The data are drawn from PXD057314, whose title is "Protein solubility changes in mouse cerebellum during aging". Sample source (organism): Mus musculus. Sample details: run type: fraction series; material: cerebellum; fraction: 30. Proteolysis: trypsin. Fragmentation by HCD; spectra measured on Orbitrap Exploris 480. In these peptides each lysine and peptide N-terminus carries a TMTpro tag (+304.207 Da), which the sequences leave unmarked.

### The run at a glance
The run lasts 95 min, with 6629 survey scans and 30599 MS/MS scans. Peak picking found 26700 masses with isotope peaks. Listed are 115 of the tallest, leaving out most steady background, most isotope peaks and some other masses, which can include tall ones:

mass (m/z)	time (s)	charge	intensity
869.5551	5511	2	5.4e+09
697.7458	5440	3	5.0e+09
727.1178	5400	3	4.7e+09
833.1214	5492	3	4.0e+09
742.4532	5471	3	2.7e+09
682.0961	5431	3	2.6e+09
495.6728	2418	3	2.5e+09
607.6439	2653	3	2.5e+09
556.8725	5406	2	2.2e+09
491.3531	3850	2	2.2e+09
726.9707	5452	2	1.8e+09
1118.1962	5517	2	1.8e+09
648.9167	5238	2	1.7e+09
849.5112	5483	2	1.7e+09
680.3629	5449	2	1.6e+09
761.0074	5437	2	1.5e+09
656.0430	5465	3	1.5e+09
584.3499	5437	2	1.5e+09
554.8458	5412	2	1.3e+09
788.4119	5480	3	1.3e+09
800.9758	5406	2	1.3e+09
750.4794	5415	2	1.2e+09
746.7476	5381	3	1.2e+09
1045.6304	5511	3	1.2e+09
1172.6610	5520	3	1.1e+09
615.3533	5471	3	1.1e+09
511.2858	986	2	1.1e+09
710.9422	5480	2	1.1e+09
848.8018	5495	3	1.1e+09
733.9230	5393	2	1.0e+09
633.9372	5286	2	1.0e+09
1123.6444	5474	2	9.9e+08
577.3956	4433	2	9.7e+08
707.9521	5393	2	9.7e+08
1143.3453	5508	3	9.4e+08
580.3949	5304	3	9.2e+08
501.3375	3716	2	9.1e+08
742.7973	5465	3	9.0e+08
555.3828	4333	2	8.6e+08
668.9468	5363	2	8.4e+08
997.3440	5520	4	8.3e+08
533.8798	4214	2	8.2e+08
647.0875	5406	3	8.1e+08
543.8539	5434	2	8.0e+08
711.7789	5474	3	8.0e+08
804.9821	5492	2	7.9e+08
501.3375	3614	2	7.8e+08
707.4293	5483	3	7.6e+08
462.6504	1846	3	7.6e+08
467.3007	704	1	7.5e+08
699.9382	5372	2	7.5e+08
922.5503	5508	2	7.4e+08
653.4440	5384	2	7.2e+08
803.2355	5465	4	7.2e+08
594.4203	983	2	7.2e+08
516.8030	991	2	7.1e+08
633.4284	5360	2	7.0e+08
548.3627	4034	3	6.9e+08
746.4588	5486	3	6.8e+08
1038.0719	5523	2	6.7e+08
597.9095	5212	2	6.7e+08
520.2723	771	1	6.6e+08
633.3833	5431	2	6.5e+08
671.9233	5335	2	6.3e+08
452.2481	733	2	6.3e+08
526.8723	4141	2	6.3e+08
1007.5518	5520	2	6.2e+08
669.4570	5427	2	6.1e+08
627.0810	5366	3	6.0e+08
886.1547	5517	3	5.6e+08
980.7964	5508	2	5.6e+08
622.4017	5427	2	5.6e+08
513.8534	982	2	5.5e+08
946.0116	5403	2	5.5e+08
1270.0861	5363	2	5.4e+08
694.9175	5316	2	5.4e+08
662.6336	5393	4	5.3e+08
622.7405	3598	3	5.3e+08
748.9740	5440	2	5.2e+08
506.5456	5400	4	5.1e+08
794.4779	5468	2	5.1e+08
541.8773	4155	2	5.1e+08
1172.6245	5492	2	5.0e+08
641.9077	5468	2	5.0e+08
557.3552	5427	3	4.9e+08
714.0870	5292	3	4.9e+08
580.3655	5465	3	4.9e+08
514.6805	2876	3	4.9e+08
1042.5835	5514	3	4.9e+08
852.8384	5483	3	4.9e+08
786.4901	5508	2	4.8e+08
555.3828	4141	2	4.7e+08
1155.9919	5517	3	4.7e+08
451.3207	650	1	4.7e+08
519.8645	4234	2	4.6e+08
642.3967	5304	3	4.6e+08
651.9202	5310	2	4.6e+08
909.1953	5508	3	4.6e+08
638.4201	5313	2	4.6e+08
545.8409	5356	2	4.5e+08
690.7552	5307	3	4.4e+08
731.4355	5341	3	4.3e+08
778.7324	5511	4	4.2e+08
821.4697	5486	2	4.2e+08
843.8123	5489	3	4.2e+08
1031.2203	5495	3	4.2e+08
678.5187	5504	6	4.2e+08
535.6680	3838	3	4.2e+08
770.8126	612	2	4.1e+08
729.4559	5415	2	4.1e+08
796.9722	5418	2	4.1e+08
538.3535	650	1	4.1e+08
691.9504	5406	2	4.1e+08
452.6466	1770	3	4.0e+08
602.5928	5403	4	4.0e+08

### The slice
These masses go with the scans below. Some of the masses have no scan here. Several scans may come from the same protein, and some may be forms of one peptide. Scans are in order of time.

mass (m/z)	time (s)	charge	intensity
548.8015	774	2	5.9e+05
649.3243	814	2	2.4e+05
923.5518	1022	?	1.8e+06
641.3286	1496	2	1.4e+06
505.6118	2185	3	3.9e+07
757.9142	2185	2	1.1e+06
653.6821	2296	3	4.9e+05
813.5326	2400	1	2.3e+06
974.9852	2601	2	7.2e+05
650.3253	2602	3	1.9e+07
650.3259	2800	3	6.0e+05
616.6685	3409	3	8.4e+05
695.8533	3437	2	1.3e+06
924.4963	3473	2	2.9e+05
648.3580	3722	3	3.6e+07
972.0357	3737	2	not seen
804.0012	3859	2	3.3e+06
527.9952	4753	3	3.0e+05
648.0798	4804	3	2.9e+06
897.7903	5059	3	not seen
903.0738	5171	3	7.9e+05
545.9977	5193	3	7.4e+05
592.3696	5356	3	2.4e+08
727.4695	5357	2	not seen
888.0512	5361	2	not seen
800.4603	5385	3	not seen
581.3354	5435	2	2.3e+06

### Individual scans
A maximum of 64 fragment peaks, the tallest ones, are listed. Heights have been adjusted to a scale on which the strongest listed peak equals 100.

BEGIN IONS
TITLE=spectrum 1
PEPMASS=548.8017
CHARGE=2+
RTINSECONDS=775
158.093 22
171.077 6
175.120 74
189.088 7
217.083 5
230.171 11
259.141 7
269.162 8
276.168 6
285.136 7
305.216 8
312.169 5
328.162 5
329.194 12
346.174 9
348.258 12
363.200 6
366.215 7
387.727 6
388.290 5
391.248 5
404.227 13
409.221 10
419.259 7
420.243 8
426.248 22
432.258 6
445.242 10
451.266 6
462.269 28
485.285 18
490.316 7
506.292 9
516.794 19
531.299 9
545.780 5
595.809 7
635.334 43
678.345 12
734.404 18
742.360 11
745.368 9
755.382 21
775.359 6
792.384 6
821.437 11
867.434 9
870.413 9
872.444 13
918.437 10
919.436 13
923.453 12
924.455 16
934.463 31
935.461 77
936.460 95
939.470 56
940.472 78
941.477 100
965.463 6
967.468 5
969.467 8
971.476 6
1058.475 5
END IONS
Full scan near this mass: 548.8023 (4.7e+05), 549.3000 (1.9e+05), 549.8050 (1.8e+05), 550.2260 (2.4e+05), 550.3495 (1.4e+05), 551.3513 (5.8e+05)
Sequences that fit:
- NSEVSTR (99%)
Assignments:
- y1-NH3, 158.093
- y1, 175.120
- y2-NH3, 259.141
- y2, 276.168
- cleaved tag, 305.216
- y3-NH3, 346.174
- y3, 363.200
- b1, 419.259
- y4-NH3, 445.242
- y4, 462.269
- b2, 506.292
- b3, 635.334
- y6, 678.345
- b4, 734.404
- b5, 821.437
Likely co-fragmented peptide: RPTDDSNQPPGR/3 at m/z 548.62, with y3 329.194, y4 426.248, y7 755.382, y8 870.413

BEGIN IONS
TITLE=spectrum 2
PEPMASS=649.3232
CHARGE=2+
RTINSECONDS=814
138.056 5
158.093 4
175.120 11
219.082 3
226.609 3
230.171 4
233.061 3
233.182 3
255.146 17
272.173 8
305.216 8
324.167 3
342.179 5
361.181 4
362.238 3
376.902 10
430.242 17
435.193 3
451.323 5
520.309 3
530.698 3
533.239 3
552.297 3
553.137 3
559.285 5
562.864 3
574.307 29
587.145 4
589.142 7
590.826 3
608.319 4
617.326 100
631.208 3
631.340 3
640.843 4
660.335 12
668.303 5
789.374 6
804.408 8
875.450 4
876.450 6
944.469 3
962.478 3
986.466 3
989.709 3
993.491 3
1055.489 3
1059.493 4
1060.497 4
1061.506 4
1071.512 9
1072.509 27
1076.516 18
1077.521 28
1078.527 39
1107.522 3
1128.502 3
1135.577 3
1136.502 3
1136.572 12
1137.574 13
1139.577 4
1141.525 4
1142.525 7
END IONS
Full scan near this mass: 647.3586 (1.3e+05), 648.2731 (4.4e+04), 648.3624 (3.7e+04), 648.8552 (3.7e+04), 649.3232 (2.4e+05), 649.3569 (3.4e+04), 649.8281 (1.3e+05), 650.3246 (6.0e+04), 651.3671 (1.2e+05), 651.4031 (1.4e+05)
Sequences that fit:
- GM[+15.9949]ETEASPR (99%)
Assignments:
- y1-NH3, 158.093
- y1, 175.120
- y2-NH3, 255.146
- y2, 272.173
- cleaved tag, 305.216
- y3-NH3, 342.179
- b1, 362.238
- y4, 430.242
- y5, 559.285
- precursor-CH4SO²⁺, 617.326
- y6, 660.335
- y7, 789.374
- b5-CH4SO, 804.408
- b6-CH4SO, 875.450
- b7-CH4SO, 962.478

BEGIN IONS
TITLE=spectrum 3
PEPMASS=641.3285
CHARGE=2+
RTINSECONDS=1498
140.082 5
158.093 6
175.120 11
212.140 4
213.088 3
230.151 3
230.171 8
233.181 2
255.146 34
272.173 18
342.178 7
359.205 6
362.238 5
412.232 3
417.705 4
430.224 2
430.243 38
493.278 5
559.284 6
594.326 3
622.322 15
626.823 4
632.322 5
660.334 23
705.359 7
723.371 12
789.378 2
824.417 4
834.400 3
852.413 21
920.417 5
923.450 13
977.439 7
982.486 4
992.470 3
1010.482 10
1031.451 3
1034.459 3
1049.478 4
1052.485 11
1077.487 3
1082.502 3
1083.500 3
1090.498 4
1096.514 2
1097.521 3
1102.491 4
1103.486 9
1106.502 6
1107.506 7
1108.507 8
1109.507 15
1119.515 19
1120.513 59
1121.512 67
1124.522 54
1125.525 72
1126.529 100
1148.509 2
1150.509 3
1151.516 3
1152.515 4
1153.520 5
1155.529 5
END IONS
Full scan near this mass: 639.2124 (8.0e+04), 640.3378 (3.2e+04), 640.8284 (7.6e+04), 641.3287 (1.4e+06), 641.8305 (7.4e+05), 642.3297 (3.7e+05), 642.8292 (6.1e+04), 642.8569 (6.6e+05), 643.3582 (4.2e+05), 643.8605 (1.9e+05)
Against scan 2, this peptide measures about 15.99 Da lighter. The peaks in common include that scan's b1, y1, y2, y4, y5, y6 and y7.
Sequences that fit:
- GMETEASPR (99%)
Assignments:
- y1-NH3, 158.093
- y1, 175.120
- y2-NH3, 255.146
- y2, 272.173
- y3-NH3, 342.178
- y3, 359.205
- b1, 362.238
- y4-H2O, 412.232
- y4, 430.243
- b2, 493.278
- y5, 559.284
- a3, 594.326
- b3, 622.322
- precursor-H2O²⁺, 632.322
- y6, 660.334
- b4-H2O, 705.359
- b4, 723.371
- y7, 789.378
- a5, 824.417
- b5-H2O, 834.400
- b5, 852.413
- y8, 920.417
- b6, 923.450
- a7, 982.486
- b7-H2O, 992.470
- b7, 1010.482

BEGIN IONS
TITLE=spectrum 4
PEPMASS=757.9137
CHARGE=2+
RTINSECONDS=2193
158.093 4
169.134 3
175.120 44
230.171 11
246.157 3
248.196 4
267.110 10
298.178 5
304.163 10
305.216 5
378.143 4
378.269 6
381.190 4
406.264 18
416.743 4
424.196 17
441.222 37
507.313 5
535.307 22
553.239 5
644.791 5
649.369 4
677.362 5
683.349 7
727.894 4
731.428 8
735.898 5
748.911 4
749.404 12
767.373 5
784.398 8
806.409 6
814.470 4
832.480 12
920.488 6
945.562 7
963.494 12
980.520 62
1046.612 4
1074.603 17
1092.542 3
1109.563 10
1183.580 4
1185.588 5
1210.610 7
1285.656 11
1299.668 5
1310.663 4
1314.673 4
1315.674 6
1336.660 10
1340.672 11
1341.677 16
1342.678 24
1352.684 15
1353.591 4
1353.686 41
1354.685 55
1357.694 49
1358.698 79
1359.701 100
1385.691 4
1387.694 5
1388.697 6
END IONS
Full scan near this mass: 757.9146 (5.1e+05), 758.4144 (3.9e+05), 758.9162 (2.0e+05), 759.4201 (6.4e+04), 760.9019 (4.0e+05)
Sequences that fit:
- TEPVTLEHER (99%)
Assignments:
- y1-NH3, 158.093
- y1, 175.120
- internal PVT, 298.178
- y2, 304.163
- cleaved tag, 305.216
- a1, 378.269
- b1, 406.264
- y3-NH3, 424.196
- y3, 441.222
- a2, 507.313
- b2, 535.307
- y4-NH3, 553.239
- internal PVTLEH, 677.362
- y5, 683.349
- b4, 731.428
- precursor-H2O²⁺, 748.911
- precursor-NH3²⁺, 749.404
- y6-NH3, 767.373
- y6, 784.398
- b5-H2O, 814.470
- b5, 832.480
- b6, 945.562
- y8-NH3, 963.494
- y8, 980.520
- a7, 1046.612
- b7, 1074.603
- y9-NH3, 1092.542
- y9, 1109.563

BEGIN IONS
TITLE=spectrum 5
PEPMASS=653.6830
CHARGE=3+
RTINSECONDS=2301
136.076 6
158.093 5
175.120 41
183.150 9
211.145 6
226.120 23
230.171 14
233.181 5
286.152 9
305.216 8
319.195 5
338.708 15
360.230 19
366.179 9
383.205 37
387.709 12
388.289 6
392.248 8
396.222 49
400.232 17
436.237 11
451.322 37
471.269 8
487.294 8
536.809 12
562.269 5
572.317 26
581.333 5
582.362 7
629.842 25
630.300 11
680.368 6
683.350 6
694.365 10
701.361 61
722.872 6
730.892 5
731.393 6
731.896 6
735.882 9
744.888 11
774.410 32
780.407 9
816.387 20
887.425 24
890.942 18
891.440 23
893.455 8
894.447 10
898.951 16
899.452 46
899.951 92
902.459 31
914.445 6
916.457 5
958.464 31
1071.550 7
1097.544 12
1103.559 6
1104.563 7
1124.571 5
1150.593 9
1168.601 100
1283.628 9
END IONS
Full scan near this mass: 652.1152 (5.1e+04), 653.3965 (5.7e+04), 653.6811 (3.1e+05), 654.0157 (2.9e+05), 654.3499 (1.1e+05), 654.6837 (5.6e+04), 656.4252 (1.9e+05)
Sequences that fit:
- SQRDPLAADETAPQR (99%)
Assignments:
- y1-NH3, 158.093
- y1, 175.120
- internal PL-CO, 183.150
- internal PL, 211.145
- internal PQ, 226.120
- y2-NH3, 286.152
- cleaved tag, 305.216
- b3²⁺, 338.708
- y3-NH3, 383.205
- b4-NH3²⁺, 387.709
- b1, 392.248
- b4²⁺, 396.222
- y3, 400.232
- b5-NH3²⁺, 436.237
- y4, 471.269
- b7²⁺, 536.809
- y5, 572.317
- b9²⁺, 629.842
- y6-H2O, 683.350
- b10²⁺, 694.365
- y6, 701.361
- b11-H2O²⁺, 735.882
- b11²⁺, 744.888
- b4-NH3, 774.410
- b12²⁺, 780.407
- y7, 816.387
- y8, 887.425
- y9, 958.464
- y10, 1071.550
- y11-H2O, 1150.593
- y11, 1168.601
- y12, 1283.628

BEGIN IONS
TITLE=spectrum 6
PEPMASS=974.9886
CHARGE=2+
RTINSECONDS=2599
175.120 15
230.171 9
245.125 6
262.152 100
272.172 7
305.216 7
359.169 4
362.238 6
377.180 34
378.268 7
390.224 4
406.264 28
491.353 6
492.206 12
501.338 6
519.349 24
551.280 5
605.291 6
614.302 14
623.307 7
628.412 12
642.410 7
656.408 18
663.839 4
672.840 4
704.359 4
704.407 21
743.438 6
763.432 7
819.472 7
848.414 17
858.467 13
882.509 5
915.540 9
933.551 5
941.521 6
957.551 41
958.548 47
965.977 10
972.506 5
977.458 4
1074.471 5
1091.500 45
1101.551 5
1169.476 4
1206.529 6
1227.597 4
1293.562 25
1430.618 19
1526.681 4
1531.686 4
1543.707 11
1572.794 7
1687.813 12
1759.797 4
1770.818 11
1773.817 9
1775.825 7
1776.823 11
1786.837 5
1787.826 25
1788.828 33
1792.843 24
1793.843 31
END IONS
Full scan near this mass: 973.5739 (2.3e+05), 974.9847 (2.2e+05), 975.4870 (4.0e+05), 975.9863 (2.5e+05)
Sequences that fit:
- TLHSDNEGSVIDDSR (99%)
Assignments:
- y1, 175.120
- y2-NH3, 245.125
- y2, 262.152
- cleaved tag, 305.216
- y3-H2O, 359.169
- y3, 377.180
- a1, 378.268
- b1, 406.264
- a2, 491.353
- y4, 492.206
- b2-H2O, 501.338
- b2, 519.349
- b7²⁺, 551.280
- y5, 605.291
- b9-H2O²⁺, 614.302
- b9²⁺, 623.307
- a3, 628.412
- b3, 656.408
- b10-H2O²⁺, 663.839
- b10²⁺, 672.840
- y6, 704.359
- b4, 743.438
- y8, 848.414
- b5, 858.467
- precursor-H2O²⁺, 965.977
- b6, 972.506
- y9, 977.458
- y10-NH3, 1074.471
- y10, 1091.500
- b7, 1101.551
- y11, 1206.529
- b9-H2O, 1227.597
- y12, 1293.562
- y13, 1430.618
- y14-NH3, 1526.681
- y14, 1543.707
- b12, 1572.794
- b13, 1687.813

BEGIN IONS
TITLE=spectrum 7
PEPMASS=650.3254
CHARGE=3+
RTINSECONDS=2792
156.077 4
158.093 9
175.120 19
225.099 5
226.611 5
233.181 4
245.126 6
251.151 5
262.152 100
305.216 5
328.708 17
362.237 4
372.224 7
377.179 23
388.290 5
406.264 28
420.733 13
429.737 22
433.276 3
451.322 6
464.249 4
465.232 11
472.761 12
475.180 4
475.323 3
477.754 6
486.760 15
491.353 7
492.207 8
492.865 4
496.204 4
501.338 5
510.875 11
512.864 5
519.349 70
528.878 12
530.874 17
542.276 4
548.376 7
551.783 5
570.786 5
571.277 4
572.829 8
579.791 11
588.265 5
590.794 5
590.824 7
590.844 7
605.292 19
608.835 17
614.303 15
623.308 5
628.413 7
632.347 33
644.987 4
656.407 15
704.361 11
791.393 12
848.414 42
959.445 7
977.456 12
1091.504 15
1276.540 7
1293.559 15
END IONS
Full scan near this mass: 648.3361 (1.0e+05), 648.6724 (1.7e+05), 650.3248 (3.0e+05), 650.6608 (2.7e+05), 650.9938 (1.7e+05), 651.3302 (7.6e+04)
The same neutral mass as scan 6, at another charge, but 3 min later. Shared peaks include scan 6's y3, y4, y5, y6, y8, y9, y10 and y12.
Sequences that fit:
- TLHSDNEGSVIDDSR (99%)
Assignments:
- y1-NH3, 158.093
- y1, 175.120
- internal HS, 225.099
- y2-NH3, 245.126
- internal LH, 251.151
- y2, 262.152
- cleaved tag, 305.216
- b3²⁺, 328.708
- b4²⁺, 372.224
- y3, 377.179
- b1, 406.264
- b5-H2O²⁺, 420.733
- b5²⁺, 429.737
- y4-NH3, 475.180
- b6-H2O²⁺, 477.754
- b6²⁺, 486.760
- a2, 491.353
- y4, 492.207
- b2-H2O, 501.338
- b2, 519.349
- b7-H2O²⁺, 542.276
- b8-H2O²⁺, 570.786
- b8-NH3²⁺, 571.277
- b8²⁺, 579.791
- y5-NH3, 588.265
- y5, 605.292
- b9-H2O²⁺, 614.303
- b9²⁺, 623.308
- a3, 628.413
- b3, 656.407
- y6, 704.361
- y7, 791.393
- y8, 848.414
- y9-H2O, 959.445
- y9, 977.456
- y10, 1091.504
- y12-NH3, 1276.540
- y12, 1293.559

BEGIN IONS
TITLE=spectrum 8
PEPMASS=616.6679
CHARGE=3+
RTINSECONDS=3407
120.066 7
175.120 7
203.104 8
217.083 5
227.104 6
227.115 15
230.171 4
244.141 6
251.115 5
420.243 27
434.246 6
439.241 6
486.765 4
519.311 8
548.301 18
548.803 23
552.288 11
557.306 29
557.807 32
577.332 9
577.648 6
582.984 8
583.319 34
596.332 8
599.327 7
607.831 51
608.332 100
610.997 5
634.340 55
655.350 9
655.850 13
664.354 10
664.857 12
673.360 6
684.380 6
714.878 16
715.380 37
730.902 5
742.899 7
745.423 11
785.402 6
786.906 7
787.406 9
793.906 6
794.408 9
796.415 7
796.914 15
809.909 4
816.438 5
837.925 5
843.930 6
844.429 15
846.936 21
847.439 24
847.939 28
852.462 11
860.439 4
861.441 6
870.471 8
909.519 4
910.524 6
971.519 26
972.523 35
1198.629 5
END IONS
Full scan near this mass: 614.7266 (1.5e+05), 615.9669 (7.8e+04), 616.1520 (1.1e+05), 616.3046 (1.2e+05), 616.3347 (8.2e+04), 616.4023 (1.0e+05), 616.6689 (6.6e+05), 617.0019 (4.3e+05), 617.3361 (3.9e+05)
Sequences that fit:
- DVDSRPEIQRLDT (99%)
Assignments:
- y1, 120.066
- y2-H2O, 217.083
- b1, 420.243
- b5²⁺, 439.241
- b2, 519.311
- b7²⁺, 552.288
- y10²⁺, 607.831
- precursor-NH3³⁺, 610.997
- b3, 634.340
- y12²⁺, 714.878
- y6, 745.423
- b5-NH3, 860.439
- y8, 971.519

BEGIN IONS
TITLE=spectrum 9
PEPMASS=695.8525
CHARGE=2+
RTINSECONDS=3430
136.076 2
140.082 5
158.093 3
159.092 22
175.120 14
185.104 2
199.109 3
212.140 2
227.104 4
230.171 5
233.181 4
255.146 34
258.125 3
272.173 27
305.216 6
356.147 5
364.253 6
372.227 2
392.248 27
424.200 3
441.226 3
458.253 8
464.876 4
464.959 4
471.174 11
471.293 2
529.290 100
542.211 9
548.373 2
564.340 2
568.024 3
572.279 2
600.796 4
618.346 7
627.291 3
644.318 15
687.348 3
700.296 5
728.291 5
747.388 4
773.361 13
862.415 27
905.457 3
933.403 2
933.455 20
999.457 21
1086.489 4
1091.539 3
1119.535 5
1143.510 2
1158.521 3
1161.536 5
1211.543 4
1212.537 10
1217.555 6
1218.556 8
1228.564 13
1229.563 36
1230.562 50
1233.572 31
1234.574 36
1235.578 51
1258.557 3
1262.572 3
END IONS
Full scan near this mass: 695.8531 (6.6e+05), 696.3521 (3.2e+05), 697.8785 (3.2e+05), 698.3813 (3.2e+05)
Sequences that fit:
- SPEEDAWPR (99%)
Assignments:
- y1-NH3, 158.093
- imm. W, 159.092
- y1, 175.120
- internal PE-CO, 199.109
- internal PE, 227.104
- y2-NH3, 255.146
- internal AW, 258.125
- y2, 272.173
- cleaved tag, 305.216
- internal PEE, 356.147
- a1, 364.253
- b1, 392.248
- y3-NH3, 441.226
- y3, 458.253
- internal PEED, 471.174
- b2-H2O, 471.293
- y4, 529.290
- internal PEEDA, 542.211
- b3, 618.346
- y5-NH3, 627.291
- y5, 644.318
- internal PEEDAW, 728.291
- b4, 747.388
- y6, 773.361
- b5, 862.415
- a6, 905.457
- b6, 933.455
- y8, 999.457
- a7, 1091.539
- b7, 1119.535

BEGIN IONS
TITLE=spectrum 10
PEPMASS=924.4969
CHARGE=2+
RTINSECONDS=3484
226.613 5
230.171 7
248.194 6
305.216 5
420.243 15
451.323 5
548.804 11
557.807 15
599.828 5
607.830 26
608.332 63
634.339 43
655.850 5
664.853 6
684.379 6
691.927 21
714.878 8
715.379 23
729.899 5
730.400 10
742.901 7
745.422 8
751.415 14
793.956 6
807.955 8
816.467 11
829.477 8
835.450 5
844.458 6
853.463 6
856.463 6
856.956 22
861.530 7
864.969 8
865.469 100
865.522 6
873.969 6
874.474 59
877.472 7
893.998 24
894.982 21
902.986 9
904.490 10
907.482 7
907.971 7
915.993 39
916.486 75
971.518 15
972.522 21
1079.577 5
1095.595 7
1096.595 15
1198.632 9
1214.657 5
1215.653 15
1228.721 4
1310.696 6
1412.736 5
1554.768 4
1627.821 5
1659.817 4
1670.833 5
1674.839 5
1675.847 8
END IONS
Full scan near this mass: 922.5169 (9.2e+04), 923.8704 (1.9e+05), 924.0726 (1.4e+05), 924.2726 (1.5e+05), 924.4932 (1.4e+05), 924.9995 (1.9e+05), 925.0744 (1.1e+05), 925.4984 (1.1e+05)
Same neutral mass as scan 8, at another charge. The peaks in common include scan 8's b1, b3, y6, y8, y10²⁺ and y12²⁺.
Sequences that fit:
- DVDSRPEIQRLDT (98%)
Assignments:
- cleaved tag, 305.216
- b1, 420.243
- b8-H2O²⁺, 599.828
- y10²⁺, 607.830
- b3, 634.339
- y12²⁺, 714.878
- y6, 745.422
- y7-H2O, 856.463
- b12²⁺, 864.969
- y7, 874.474
- b5, 877.472
- y8, 971.518
- b8-H2O, 1198.632
- y10, 1214.657

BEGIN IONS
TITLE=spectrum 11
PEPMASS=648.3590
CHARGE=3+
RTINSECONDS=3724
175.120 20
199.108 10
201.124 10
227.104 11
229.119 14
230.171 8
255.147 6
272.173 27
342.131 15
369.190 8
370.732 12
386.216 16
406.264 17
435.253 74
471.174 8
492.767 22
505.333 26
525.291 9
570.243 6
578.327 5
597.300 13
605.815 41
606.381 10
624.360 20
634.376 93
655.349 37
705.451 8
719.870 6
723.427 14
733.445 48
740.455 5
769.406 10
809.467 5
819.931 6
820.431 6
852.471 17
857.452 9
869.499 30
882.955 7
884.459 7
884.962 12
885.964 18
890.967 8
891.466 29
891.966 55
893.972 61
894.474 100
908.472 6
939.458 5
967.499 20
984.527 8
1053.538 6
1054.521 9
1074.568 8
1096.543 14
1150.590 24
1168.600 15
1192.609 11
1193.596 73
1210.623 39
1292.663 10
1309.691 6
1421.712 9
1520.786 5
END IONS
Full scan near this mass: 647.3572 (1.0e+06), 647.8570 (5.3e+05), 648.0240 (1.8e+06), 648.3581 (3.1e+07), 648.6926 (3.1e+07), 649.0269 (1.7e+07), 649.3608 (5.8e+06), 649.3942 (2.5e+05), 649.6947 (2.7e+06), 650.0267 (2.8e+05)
Sequences that fit:
- TVEVPEDEVVRNPR (99%)
Assignments:
- y1, 175.120
- internal PE-CO, 199.108
- internal VE-CO, 201.124
- internal PE, 227.104
- internal VE, 229.119
- y2-NH3, 255.147
- y2, 272.173
- internal PED, 342.131
- y3-NH3, 369.190
- y6²⁺, 370.732
- y3, 386.216
- b1, 406.264
- y7²⁺, 435.253
- internal PEDE, 471.174
- y8²⁺, 492.767
- b2, 505.333
- y4-NH3, 525.291
- internal PEDEV, 570.243
- y10-NH3²⁺, 597.300
- y10²⁺, 605.815
- a3, 606.381
- y5-NH3, 624.360
- b3, 634.376
- y11²⁺, 655.349
- a4, 705.451
- y12²⁺, 719.870
- y6-NH3, 723.427
- b4, 733.445
- y6, 740.455
- y13²⁺, 769.406
- y7-NH3, 852.471
- y7, 869.499
- y8-NH3, 967.499
- y8, 984.527
- b7, 1074.568
- y9-NH3, 1096.543
- y10-H2O, 1192.609
- y10-NH3, 1193.596
- y10, 1210.623
- y11-NH3, 1292.663
- y11, 1309.691
- y12-NH3, 1421.712
- y13-NH3, 1520.786

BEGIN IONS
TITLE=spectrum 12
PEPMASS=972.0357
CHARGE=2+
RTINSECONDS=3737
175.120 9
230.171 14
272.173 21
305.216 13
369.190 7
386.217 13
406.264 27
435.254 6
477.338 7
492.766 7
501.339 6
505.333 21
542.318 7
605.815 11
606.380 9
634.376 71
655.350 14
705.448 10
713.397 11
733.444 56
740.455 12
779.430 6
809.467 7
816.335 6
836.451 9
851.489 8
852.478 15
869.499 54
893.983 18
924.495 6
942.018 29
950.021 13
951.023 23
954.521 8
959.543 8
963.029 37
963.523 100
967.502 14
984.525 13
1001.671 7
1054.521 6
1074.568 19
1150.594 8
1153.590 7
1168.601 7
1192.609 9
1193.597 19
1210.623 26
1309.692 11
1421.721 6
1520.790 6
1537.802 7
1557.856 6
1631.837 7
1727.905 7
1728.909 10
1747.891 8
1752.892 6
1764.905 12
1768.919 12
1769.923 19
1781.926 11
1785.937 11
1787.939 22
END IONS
The same neutral mass as scan 11, in a different charge state and at about the same time. Recurring here: scan 11's y7, y7²⁺, y8, y8²⁺, y10, y10²⁺, y11 and y11²⁺.
Sequences that fit:
- TVEVPEDEVVRNPR (99%)
Assignments:
- y1, 175.120
- y2, 272.173
- cleaved tag, 305.216
- y3-NH3, 369.190
- y3, 386.217
- b1, 406.264
- y7²⁺, 435.254
- a2, 477.338
- y8²⁺, 492.766
- b2, 505.333
- y4, 542.318
- y10²⁺, 605.815
- a3, 606.380
- b3, 634.376
- y11²⁺, 655.350
- a4, 705.448
- b4, 733.444
- y6, 740.455
- b11²⁺, 779.430
- b12²⁺, 836.451
- y7-H2O, 851.489
- y7-NH3, 852.478
- y7, 869.499
- b6, 959.543
- precursor-H2O²⁺, 963.029
- precursor-NH3²⁺, 963.523
- y8-NH3, 967.502
- y8, 984.525
- b7, 1074.568
- y10-H2O, 1192.609
- y10-NH3, 1193.597
- y10, 1210.623
- y11, 1309.692
- y13-NH3, 1520.790
- y13, 1537.802
- b11, 1557.856

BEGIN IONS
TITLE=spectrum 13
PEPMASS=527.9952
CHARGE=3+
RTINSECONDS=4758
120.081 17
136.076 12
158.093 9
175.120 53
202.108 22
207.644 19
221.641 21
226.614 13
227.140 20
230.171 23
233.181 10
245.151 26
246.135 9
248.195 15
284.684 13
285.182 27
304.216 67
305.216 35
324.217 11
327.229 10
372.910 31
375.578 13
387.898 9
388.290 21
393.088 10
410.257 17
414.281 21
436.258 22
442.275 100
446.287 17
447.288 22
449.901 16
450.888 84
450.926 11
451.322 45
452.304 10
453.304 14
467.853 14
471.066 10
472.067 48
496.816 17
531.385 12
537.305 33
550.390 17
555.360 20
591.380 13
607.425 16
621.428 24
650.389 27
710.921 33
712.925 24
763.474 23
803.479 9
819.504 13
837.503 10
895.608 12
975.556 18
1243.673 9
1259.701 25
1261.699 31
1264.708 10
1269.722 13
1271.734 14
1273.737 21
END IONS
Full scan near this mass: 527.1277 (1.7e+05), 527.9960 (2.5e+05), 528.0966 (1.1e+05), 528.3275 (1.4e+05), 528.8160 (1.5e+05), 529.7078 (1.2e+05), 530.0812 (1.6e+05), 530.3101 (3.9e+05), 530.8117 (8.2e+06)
Sequences that fit:
- MTILPDKR (99%)
Assignments:
- y1-NH3, 158.093
- y1, 175.120
- y2²⁺, 304.216
- cleaved tag, 305.216
- y4²⁺, 410.257
- b1, 436.258
- b2, 537.305
- y2, 607.425
- b3, 650.389
- b4, 763.474
- y4, 819.504
- b6, 975.556

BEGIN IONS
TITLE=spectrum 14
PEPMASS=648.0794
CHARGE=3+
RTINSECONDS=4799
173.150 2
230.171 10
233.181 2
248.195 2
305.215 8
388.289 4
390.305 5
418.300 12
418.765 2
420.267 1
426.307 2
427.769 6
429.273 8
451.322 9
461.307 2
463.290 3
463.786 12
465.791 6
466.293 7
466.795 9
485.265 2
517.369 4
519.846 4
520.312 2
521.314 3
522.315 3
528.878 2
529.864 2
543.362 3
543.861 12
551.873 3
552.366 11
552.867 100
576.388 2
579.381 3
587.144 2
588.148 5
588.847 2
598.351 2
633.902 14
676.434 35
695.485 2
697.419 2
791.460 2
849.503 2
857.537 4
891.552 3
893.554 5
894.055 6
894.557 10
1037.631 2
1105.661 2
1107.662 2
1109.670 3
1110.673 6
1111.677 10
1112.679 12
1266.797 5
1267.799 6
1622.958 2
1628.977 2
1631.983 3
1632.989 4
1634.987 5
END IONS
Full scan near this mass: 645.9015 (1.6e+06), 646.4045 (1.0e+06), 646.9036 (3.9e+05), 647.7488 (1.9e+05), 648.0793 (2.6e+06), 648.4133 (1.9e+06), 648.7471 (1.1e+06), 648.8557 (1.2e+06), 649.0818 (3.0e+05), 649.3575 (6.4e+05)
Sequences that fit:
- LKSTLDPQK (99%)
Assignments:
- cleaved tag, 305.215
- a1, 390.305
- b1, 418.300
- y1, 451.322
- b4²⁺, 519.846
- b5²⁺, 576.388
- y2, 579.381
- b6²⁺, 633.902
- y3, 676.434
- y4, 791.460
- b6, 1266.797
- b6 M+1, 1267.799

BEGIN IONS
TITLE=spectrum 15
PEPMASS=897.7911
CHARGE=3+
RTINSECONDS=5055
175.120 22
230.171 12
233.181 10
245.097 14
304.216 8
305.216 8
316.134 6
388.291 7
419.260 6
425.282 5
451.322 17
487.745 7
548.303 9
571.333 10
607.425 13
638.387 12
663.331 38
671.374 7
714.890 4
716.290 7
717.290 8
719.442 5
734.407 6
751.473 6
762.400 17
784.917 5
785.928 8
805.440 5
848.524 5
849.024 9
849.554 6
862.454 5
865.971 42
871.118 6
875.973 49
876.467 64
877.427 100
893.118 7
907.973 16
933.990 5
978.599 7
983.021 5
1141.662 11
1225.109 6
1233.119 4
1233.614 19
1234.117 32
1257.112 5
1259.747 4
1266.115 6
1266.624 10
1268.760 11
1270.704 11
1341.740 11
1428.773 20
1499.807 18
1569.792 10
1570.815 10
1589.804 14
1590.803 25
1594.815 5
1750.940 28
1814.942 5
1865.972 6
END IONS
Sequences that fit:
- NEDVDPM[+15.9949]AASAEYELEKR (99%)
Assignments:
- y1, 175.120
- internal PM[+15.9949], 245.097
- y2²⁺, 304.216
- cleaved tag, 305.216
- internal PM[+15.9949]A, 316.134
- b1, 419.260
- y4²⁺, 425.282
- b2, 548.303
- y6²⁺, 571.333
- y2, 607.425
- b3, 663.331
- y8²⁺, 671.374
- y9²⁺, 714.890
- y3-NH3, 719.442
- a4, 734.407
- b4, 762.400
- y11²⁺, 785.928
- y4, 849.554
- y13-CH4SO²⁺, 875.973
- y13-CH4SO²⁺ M+1, 876.467
- b5, 877.427
- y13²⁺, 907.973
- y5, 978.599
- y6, 1141.662
- y7, 1270.704
- y8, 1341.740
- y9, 1428.773
- y10, 1499.807
- y13-CH4SO, 1750.940
- y13, 1814.942
- y14-CH4SO, 1865.972

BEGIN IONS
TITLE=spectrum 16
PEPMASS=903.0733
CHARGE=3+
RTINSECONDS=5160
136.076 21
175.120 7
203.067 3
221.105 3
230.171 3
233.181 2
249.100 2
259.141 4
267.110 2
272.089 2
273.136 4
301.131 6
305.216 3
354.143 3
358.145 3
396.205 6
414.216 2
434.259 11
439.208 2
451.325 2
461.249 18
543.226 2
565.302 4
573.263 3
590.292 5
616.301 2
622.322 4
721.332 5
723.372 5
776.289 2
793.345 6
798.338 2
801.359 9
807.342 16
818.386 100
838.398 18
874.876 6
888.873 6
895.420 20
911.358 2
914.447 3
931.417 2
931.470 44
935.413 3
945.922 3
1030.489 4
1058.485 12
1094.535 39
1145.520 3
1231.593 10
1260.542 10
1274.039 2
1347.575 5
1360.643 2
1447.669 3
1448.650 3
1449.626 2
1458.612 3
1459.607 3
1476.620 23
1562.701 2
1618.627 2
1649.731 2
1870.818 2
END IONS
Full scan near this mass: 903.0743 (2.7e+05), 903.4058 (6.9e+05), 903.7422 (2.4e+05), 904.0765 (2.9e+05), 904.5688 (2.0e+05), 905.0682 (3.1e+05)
Sequences that fit:
- EMGTDGYSDSEHYLPMEGQTR (99%)
Assignments:
- imm. Y, 136.076
- y1, 175.120
- internal SD, 203.067
- internal EH-H2O, 249.100
- y2-NH3, 259.141
- internal EH, 267.110
- internal HY-CO, 273.136
- internal HY, 301.131
- cleaved tag, 305.216
- internal SEH, 354.143
- internal PME, 358.145
- internal HYL, 414.216
- b1, 434.259
- y4, 461.249
- internal PMEGQ, 543.226
- b2, 565.302
- y5-NH3, 573.263
- y5, 590.292
- y10²⁺, 616.301
- b3, 622.322
- y6, 721.332
- b4, 723.372
- b12-H2O²⁺, 798.338
- y7-NH3, 801.359
- b12²⁺, 807.342
- y7, 818.386
- b5, 838.398
- b13²⁺, 888.873
- b6, 895.420
- y8-NH3, 914.447
- y8, 931.470
- y16²⁺, 935.413
- a7, 1030.489
- b7, 1058.485
- y9, 1094.535
- b8, 1145.520
- y10, 1231.593
- b9, 1260.542
- b10, 1347.575
- y11, 1360.643
- y12, 1447.669
- b11-H2O, 1458.612
- b11-H2O M+1, 1459.607
- b11, 1476.620
- y13, 1562.701
- y14, 1649.731

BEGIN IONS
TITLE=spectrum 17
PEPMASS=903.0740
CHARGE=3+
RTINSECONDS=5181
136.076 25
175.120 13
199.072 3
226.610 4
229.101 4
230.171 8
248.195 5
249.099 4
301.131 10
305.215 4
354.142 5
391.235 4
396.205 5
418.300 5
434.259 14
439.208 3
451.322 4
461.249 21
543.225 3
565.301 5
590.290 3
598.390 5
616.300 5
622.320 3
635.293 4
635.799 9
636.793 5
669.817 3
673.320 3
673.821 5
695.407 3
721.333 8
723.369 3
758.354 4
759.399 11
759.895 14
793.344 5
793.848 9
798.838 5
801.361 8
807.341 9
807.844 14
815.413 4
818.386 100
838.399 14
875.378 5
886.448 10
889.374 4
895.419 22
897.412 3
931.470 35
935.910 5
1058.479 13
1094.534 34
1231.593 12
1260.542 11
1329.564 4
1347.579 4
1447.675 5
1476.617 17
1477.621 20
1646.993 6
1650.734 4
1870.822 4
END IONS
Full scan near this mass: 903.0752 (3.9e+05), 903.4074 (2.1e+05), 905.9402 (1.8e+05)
The same precursor as scan 16 and at about the same time. Recurring here: that scan's y5, y6, y7, y8, y9, y10, y10²⁺ and y12.
Sequences that fit:
- EMGTDGYSDSEHYLPMEGQTR (99%)
Assignments:
- imm. Y, 136.076
- y1, 175.120
- internal PM, 229.101
- internal HY, 301.131
- cleaved tag, 305.215
- internal SEH, 354.142
- b1, 434.259
- y4, 461.249
- internal PMEGQ, 543.225
- b2, 565.301
- y5, 590.290
- y10²⁺, 616.300
- b3, 622.320
- y6, 721.333
- b4, 723.369
- y7-NH3, 801.361
- b12²⁺, 807.341
- b12²⁺ M+1, 807.844
- y7, 818.386
- b5, 838.399
- b6, 895.419
- y8, 931.470
- b7, 1058.479
- y9, 1094.534
- y10, 1231.593
- b9, 1260.542
- b10-H2O, 1329.564
- b10, 1347.579
- y12, 1447.675
- b11, 1476.617
- b11 M+1, 1477.621

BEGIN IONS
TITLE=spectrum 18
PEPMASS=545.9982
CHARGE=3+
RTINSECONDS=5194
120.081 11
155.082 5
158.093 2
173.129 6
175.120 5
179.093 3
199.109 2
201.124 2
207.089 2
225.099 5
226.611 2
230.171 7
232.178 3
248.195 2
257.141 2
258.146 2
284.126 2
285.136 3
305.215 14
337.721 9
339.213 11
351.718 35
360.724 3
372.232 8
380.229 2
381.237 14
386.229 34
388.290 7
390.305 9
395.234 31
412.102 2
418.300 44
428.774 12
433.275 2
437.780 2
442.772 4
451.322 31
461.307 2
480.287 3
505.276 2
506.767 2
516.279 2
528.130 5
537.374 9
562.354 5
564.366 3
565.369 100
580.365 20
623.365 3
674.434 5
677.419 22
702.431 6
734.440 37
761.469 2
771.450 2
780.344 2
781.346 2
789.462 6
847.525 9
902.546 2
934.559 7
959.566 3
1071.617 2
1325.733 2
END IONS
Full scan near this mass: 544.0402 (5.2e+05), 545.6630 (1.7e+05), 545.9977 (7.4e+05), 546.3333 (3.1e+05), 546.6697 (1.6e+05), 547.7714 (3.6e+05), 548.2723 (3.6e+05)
Sequences that fit:
- IFHSLGPEK (99%)
Assignments:
- imm. F, 120.081
- internal GP, 155.082
- internal SL-CO, 173.129
- internal SL, 201.124
- internal HS-H2O, 207.089
- internal HS, 225.099
- internal FH-CO, 257.141
- internal SLG, 258.146
- internal GPE, 284.126
- internal FH, 285.136
- cleaved tag, 305.215
- y3²⁺, 339.213
- b3²⁺, 351.718
- b4-H2O²⁺, 386.229
- a1, 390.305
- b4²⁺, 395.234
- b1, 418.300
- b5-H2O²⁺, 442.772
- y1, 451.322
- b6²⁺, 480.287
- a2, 537.374
- y2-H2O, 562.354
- b2, 565.369
- y2, 580.365
- a3, 674.434
- y3, 677.419
- b3, 702.431
- y4, 734.440
- a4, 761.469
- b4-H2O, 771.450
- b4, 789.462
- y5, 847.525
- b5, 902.546
- y6, 934.559
- b6, 959.566
- y7, 1071.617

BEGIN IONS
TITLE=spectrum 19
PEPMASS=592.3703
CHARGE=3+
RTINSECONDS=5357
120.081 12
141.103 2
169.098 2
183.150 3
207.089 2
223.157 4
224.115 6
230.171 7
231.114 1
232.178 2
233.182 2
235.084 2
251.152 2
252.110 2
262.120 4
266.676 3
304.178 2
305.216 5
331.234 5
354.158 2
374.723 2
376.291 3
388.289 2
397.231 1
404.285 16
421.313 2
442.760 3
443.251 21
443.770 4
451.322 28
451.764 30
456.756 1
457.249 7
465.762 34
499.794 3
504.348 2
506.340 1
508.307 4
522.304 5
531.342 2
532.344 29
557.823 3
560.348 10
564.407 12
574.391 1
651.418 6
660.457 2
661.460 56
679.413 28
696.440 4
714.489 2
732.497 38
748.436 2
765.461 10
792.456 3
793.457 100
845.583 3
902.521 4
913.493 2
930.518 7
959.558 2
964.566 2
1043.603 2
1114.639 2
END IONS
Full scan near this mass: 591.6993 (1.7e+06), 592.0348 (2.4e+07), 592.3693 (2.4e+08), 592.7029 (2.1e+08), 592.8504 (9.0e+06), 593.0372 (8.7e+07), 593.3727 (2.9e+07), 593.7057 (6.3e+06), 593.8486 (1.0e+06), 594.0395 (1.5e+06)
Sequences that fit:
- VQFNHIAPLK (99%)
Assignments:
- imm. F, 120.081
- internal AP-CO, 141.103
- internal AP, 169.098
- internal HI-CO, 223.157
- internal NH-CO, 224.115
- internal HI, 251.152
- internal NH, 252.110
- internal FN, 262.120
- cleaved tag, 305.216
- y3²⁺, 331.234
- a1, 376.291
- b1, 404.285
- y1, 451.322
- b5-H2O²⁺, 456.756
- b5-NH3²⁺, 457.249
- b5²⁺, 465.762
- a2, 504.348
- b6²⁺, 522.304
- b2, 532.344
- b7²⁺, 557.823
- y2, 564.407
- a3, 651.418
- y3, 661.460
- b3, 679.413
- y4-H2O, 714.489
- y4, 732.497
- a4, 765.461
- b4, 793.457
- y5, 845.583
- a5, 902.521
- b5-NH3, 913.493
- b5, 930.518
- b6, 1043.603
- b7, 1114.639

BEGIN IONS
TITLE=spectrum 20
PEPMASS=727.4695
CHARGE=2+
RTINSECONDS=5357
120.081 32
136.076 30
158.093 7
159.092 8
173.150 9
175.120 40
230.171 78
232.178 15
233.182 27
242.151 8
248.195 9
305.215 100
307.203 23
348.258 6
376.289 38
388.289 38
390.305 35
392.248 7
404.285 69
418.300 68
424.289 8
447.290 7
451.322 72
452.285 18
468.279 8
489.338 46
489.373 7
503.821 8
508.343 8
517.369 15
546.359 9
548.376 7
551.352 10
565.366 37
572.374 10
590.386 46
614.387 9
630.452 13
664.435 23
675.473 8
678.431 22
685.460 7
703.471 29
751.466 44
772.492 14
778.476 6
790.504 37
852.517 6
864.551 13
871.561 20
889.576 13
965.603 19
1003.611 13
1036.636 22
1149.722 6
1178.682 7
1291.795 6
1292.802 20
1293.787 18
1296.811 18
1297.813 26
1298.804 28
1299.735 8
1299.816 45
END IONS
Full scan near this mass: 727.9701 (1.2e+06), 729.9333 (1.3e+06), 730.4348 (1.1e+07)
Sequences that fit:
- LATISVNK (99%)
Assignments:
- cleaved tag, 305.215
- a1, 390.305
- b1, 418.300
- y1, 451.322
- b2, 489.338
- y2, 565.366
- b3-H2O, 572.374
- b3, 590.386
- y3, 664.435
- a4, 675.473
- b4-H2O, 685.460
- b4, 703.471
- y4, 751.466
- b5-H2O, 772.492
- b5, 790.504
- y5, 864.551
- b6-H2O, 871.561
- b6, 889.576
- y6, 965.603
- b7, 1003.611
- y7, 1036.636

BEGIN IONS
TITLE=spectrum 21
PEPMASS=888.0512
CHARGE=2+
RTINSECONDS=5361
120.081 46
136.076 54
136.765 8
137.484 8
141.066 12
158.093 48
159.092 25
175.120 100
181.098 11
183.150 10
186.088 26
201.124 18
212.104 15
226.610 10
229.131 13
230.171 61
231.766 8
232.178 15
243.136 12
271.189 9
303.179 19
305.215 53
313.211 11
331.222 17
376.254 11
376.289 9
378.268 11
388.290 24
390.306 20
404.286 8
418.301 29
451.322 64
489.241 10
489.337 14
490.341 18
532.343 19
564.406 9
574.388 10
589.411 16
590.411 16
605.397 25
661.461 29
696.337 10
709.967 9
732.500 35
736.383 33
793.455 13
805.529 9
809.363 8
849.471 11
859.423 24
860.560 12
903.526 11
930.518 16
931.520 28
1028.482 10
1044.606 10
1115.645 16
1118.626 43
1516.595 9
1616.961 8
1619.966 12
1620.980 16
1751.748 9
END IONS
The same neutral mass as scan 19, at another charge and at about the same time. The peaks in common include that scan's b1, b2, b4, b5, y1, y2, y3 and y4.
Sequences that fit:
- VQFNHIAPLK (99%)
Assignments:
- imm. F, 120.081
- cleaved tag, 305.215
- a1, 376.289
- b1, 404.286
- y1, 451.322
- b2, 532.343
- y2, 564.406
- y3, 661.461
- y4, 732.500
- b4, 793.455
- b5, 930.518

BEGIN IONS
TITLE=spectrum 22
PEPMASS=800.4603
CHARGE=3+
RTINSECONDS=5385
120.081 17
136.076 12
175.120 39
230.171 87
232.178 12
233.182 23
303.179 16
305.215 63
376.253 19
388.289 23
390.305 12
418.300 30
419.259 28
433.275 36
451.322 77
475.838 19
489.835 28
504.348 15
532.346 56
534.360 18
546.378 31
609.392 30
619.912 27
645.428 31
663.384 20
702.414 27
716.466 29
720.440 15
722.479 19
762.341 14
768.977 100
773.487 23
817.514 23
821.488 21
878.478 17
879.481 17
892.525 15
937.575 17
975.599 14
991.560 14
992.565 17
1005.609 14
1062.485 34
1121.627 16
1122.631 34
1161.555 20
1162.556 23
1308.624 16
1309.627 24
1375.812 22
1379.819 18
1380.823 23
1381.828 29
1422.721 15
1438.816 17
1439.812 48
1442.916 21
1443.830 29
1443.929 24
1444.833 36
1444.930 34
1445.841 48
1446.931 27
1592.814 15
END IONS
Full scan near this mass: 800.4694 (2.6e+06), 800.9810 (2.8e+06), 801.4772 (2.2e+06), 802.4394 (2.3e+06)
Sequences that fit:
- AKGILFVGSGVSGGEEGAR (90%)
Assignments:
- imm. F, 120.081
- y1, 175.120
- y3, 303.179
- cleaved tag, 305.215
- b1, 376.253
- b4²⁺, 489.835
- b5²⁺, 546.378
- b6²⁺, 619.912
- y8, 762.341
- y12, 1062.485
- y13, 1161.555
- y13 M+1, 1162.556
- y14, 1308.624
- y14 M+1, 1309.627

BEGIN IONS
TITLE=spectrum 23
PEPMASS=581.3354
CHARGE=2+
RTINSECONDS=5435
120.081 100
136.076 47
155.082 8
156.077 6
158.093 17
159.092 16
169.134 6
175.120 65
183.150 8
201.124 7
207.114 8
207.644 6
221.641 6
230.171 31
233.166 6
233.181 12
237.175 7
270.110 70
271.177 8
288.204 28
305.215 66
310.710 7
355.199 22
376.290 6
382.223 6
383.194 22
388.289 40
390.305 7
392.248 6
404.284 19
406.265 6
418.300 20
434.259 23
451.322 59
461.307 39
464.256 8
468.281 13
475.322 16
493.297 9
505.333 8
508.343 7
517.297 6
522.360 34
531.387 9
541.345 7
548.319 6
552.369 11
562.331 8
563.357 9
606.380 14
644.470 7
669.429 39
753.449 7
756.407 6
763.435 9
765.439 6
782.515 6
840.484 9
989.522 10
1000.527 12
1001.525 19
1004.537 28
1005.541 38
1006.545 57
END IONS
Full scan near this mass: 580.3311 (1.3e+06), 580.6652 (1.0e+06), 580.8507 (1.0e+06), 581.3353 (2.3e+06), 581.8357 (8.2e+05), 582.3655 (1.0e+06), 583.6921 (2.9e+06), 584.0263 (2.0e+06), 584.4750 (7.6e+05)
Sequences that fit:
- TSLFSFR (55%)
- TSIFSFR (20%)
Assignments under the best match:
- imm. F, 120.081
- y1-NH3, 158.093
- y1, 175.120
- cleaved tag, 305.215
- b1, 406.265
- b2, 493.297
- b3, 606.380
- b4, 753.449
- y6, 756.407
- b5, 840.484

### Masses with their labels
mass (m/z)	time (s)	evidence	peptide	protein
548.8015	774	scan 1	NSEVSTR	Tiam1
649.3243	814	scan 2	GM[+15.9949]ETEASPR	Tiam1
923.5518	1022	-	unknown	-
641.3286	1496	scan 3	GMETEASPR	Tiam1
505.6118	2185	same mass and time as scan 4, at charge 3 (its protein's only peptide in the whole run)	TEPVTLEHER	Abhd12 (rests on one peptide)
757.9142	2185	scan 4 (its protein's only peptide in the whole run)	TEPVTLEHER	Abhd12 (rests on one peptide)
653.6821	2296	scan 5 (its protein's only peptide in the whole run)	SQRDPLAADETAPQR	Ltv1 (rests on one peptide)
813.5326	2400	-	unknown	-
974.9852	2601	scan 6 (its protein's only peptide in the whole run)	TLHSDNEGSVIDDSR	Aip (rests on one peptide)
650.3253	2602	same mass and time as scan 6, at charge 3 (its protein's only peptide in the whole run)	TLHSDNEGSVIDDSR	Aip (rests on one peptide)
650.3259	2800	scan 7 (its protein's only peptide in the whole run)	TLHSDNEGSVIDDSR	Aip (rests on one peptide)
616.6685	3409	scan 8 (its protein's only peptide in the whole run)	DVDSRPEIQRLDT	Cmtm4 (rests on one peptide)
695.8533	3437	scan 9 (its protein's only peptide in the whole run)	SPEEDAWPR	Ppm1d (rests on one peptide)
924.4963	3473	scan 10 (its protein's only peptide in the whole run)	DVDSRPEIQRLDT	Cmtm4 (rests on one peptide)
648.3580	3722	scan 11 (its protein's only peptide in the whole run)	TVEVPEDEVVRNPR	Mtdh (rests on one peptide)
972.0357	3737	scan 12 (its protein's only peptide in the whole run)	TVEVPEDEVVRNPR	Mtdh (rests on one peptide)
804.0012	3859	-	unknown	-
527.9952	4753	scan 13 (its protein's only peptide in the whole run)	MTILPDKR	Syt11 (rests on one peptide)
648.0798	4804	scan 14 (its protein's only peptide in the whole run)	LKSTLDPQK	Fam91a1 (rests on one peptide)
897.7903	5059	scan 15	NEDVDPM[+15.9949]AASAEYELEKR	Ppp1r9b
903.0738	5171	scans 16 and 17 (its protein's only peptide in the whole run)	EMGTDGYSDSEHYLPMEGQTR	Cacna1a (rests on one peptide)
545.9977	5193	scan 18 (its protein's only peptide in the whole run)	IFHSLGPEK	Syn3 (rests on one peptide)
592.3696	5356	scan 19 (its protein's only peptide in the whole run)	VQFNHIAPLK	Cntnap2 (rests on one peptide)
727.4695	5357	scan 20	LATISVNK	Pcyox1l
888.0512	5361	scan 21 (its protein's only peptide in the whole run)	VQFNHIAPLK	Cntnap2 (rests on one peptide)
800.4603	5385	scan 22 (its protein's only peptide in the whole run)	AKGILFVGSGVSGGEEGAR	Pgd (rests on one peptide)
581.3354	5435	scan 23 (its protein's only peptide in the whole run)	TSLFSFR (uncertain)	Scn1a (or a close relative), if the peptide is right (rests on one peptide)

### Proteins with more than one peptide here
- Scans 1, 2 and 3: 2 peptides of Rho guanine nucleotide exchange factor TIAM1 (Tiam1, Q60610). These scans cover residues 51-57 and 213-221 of its 1591 residues.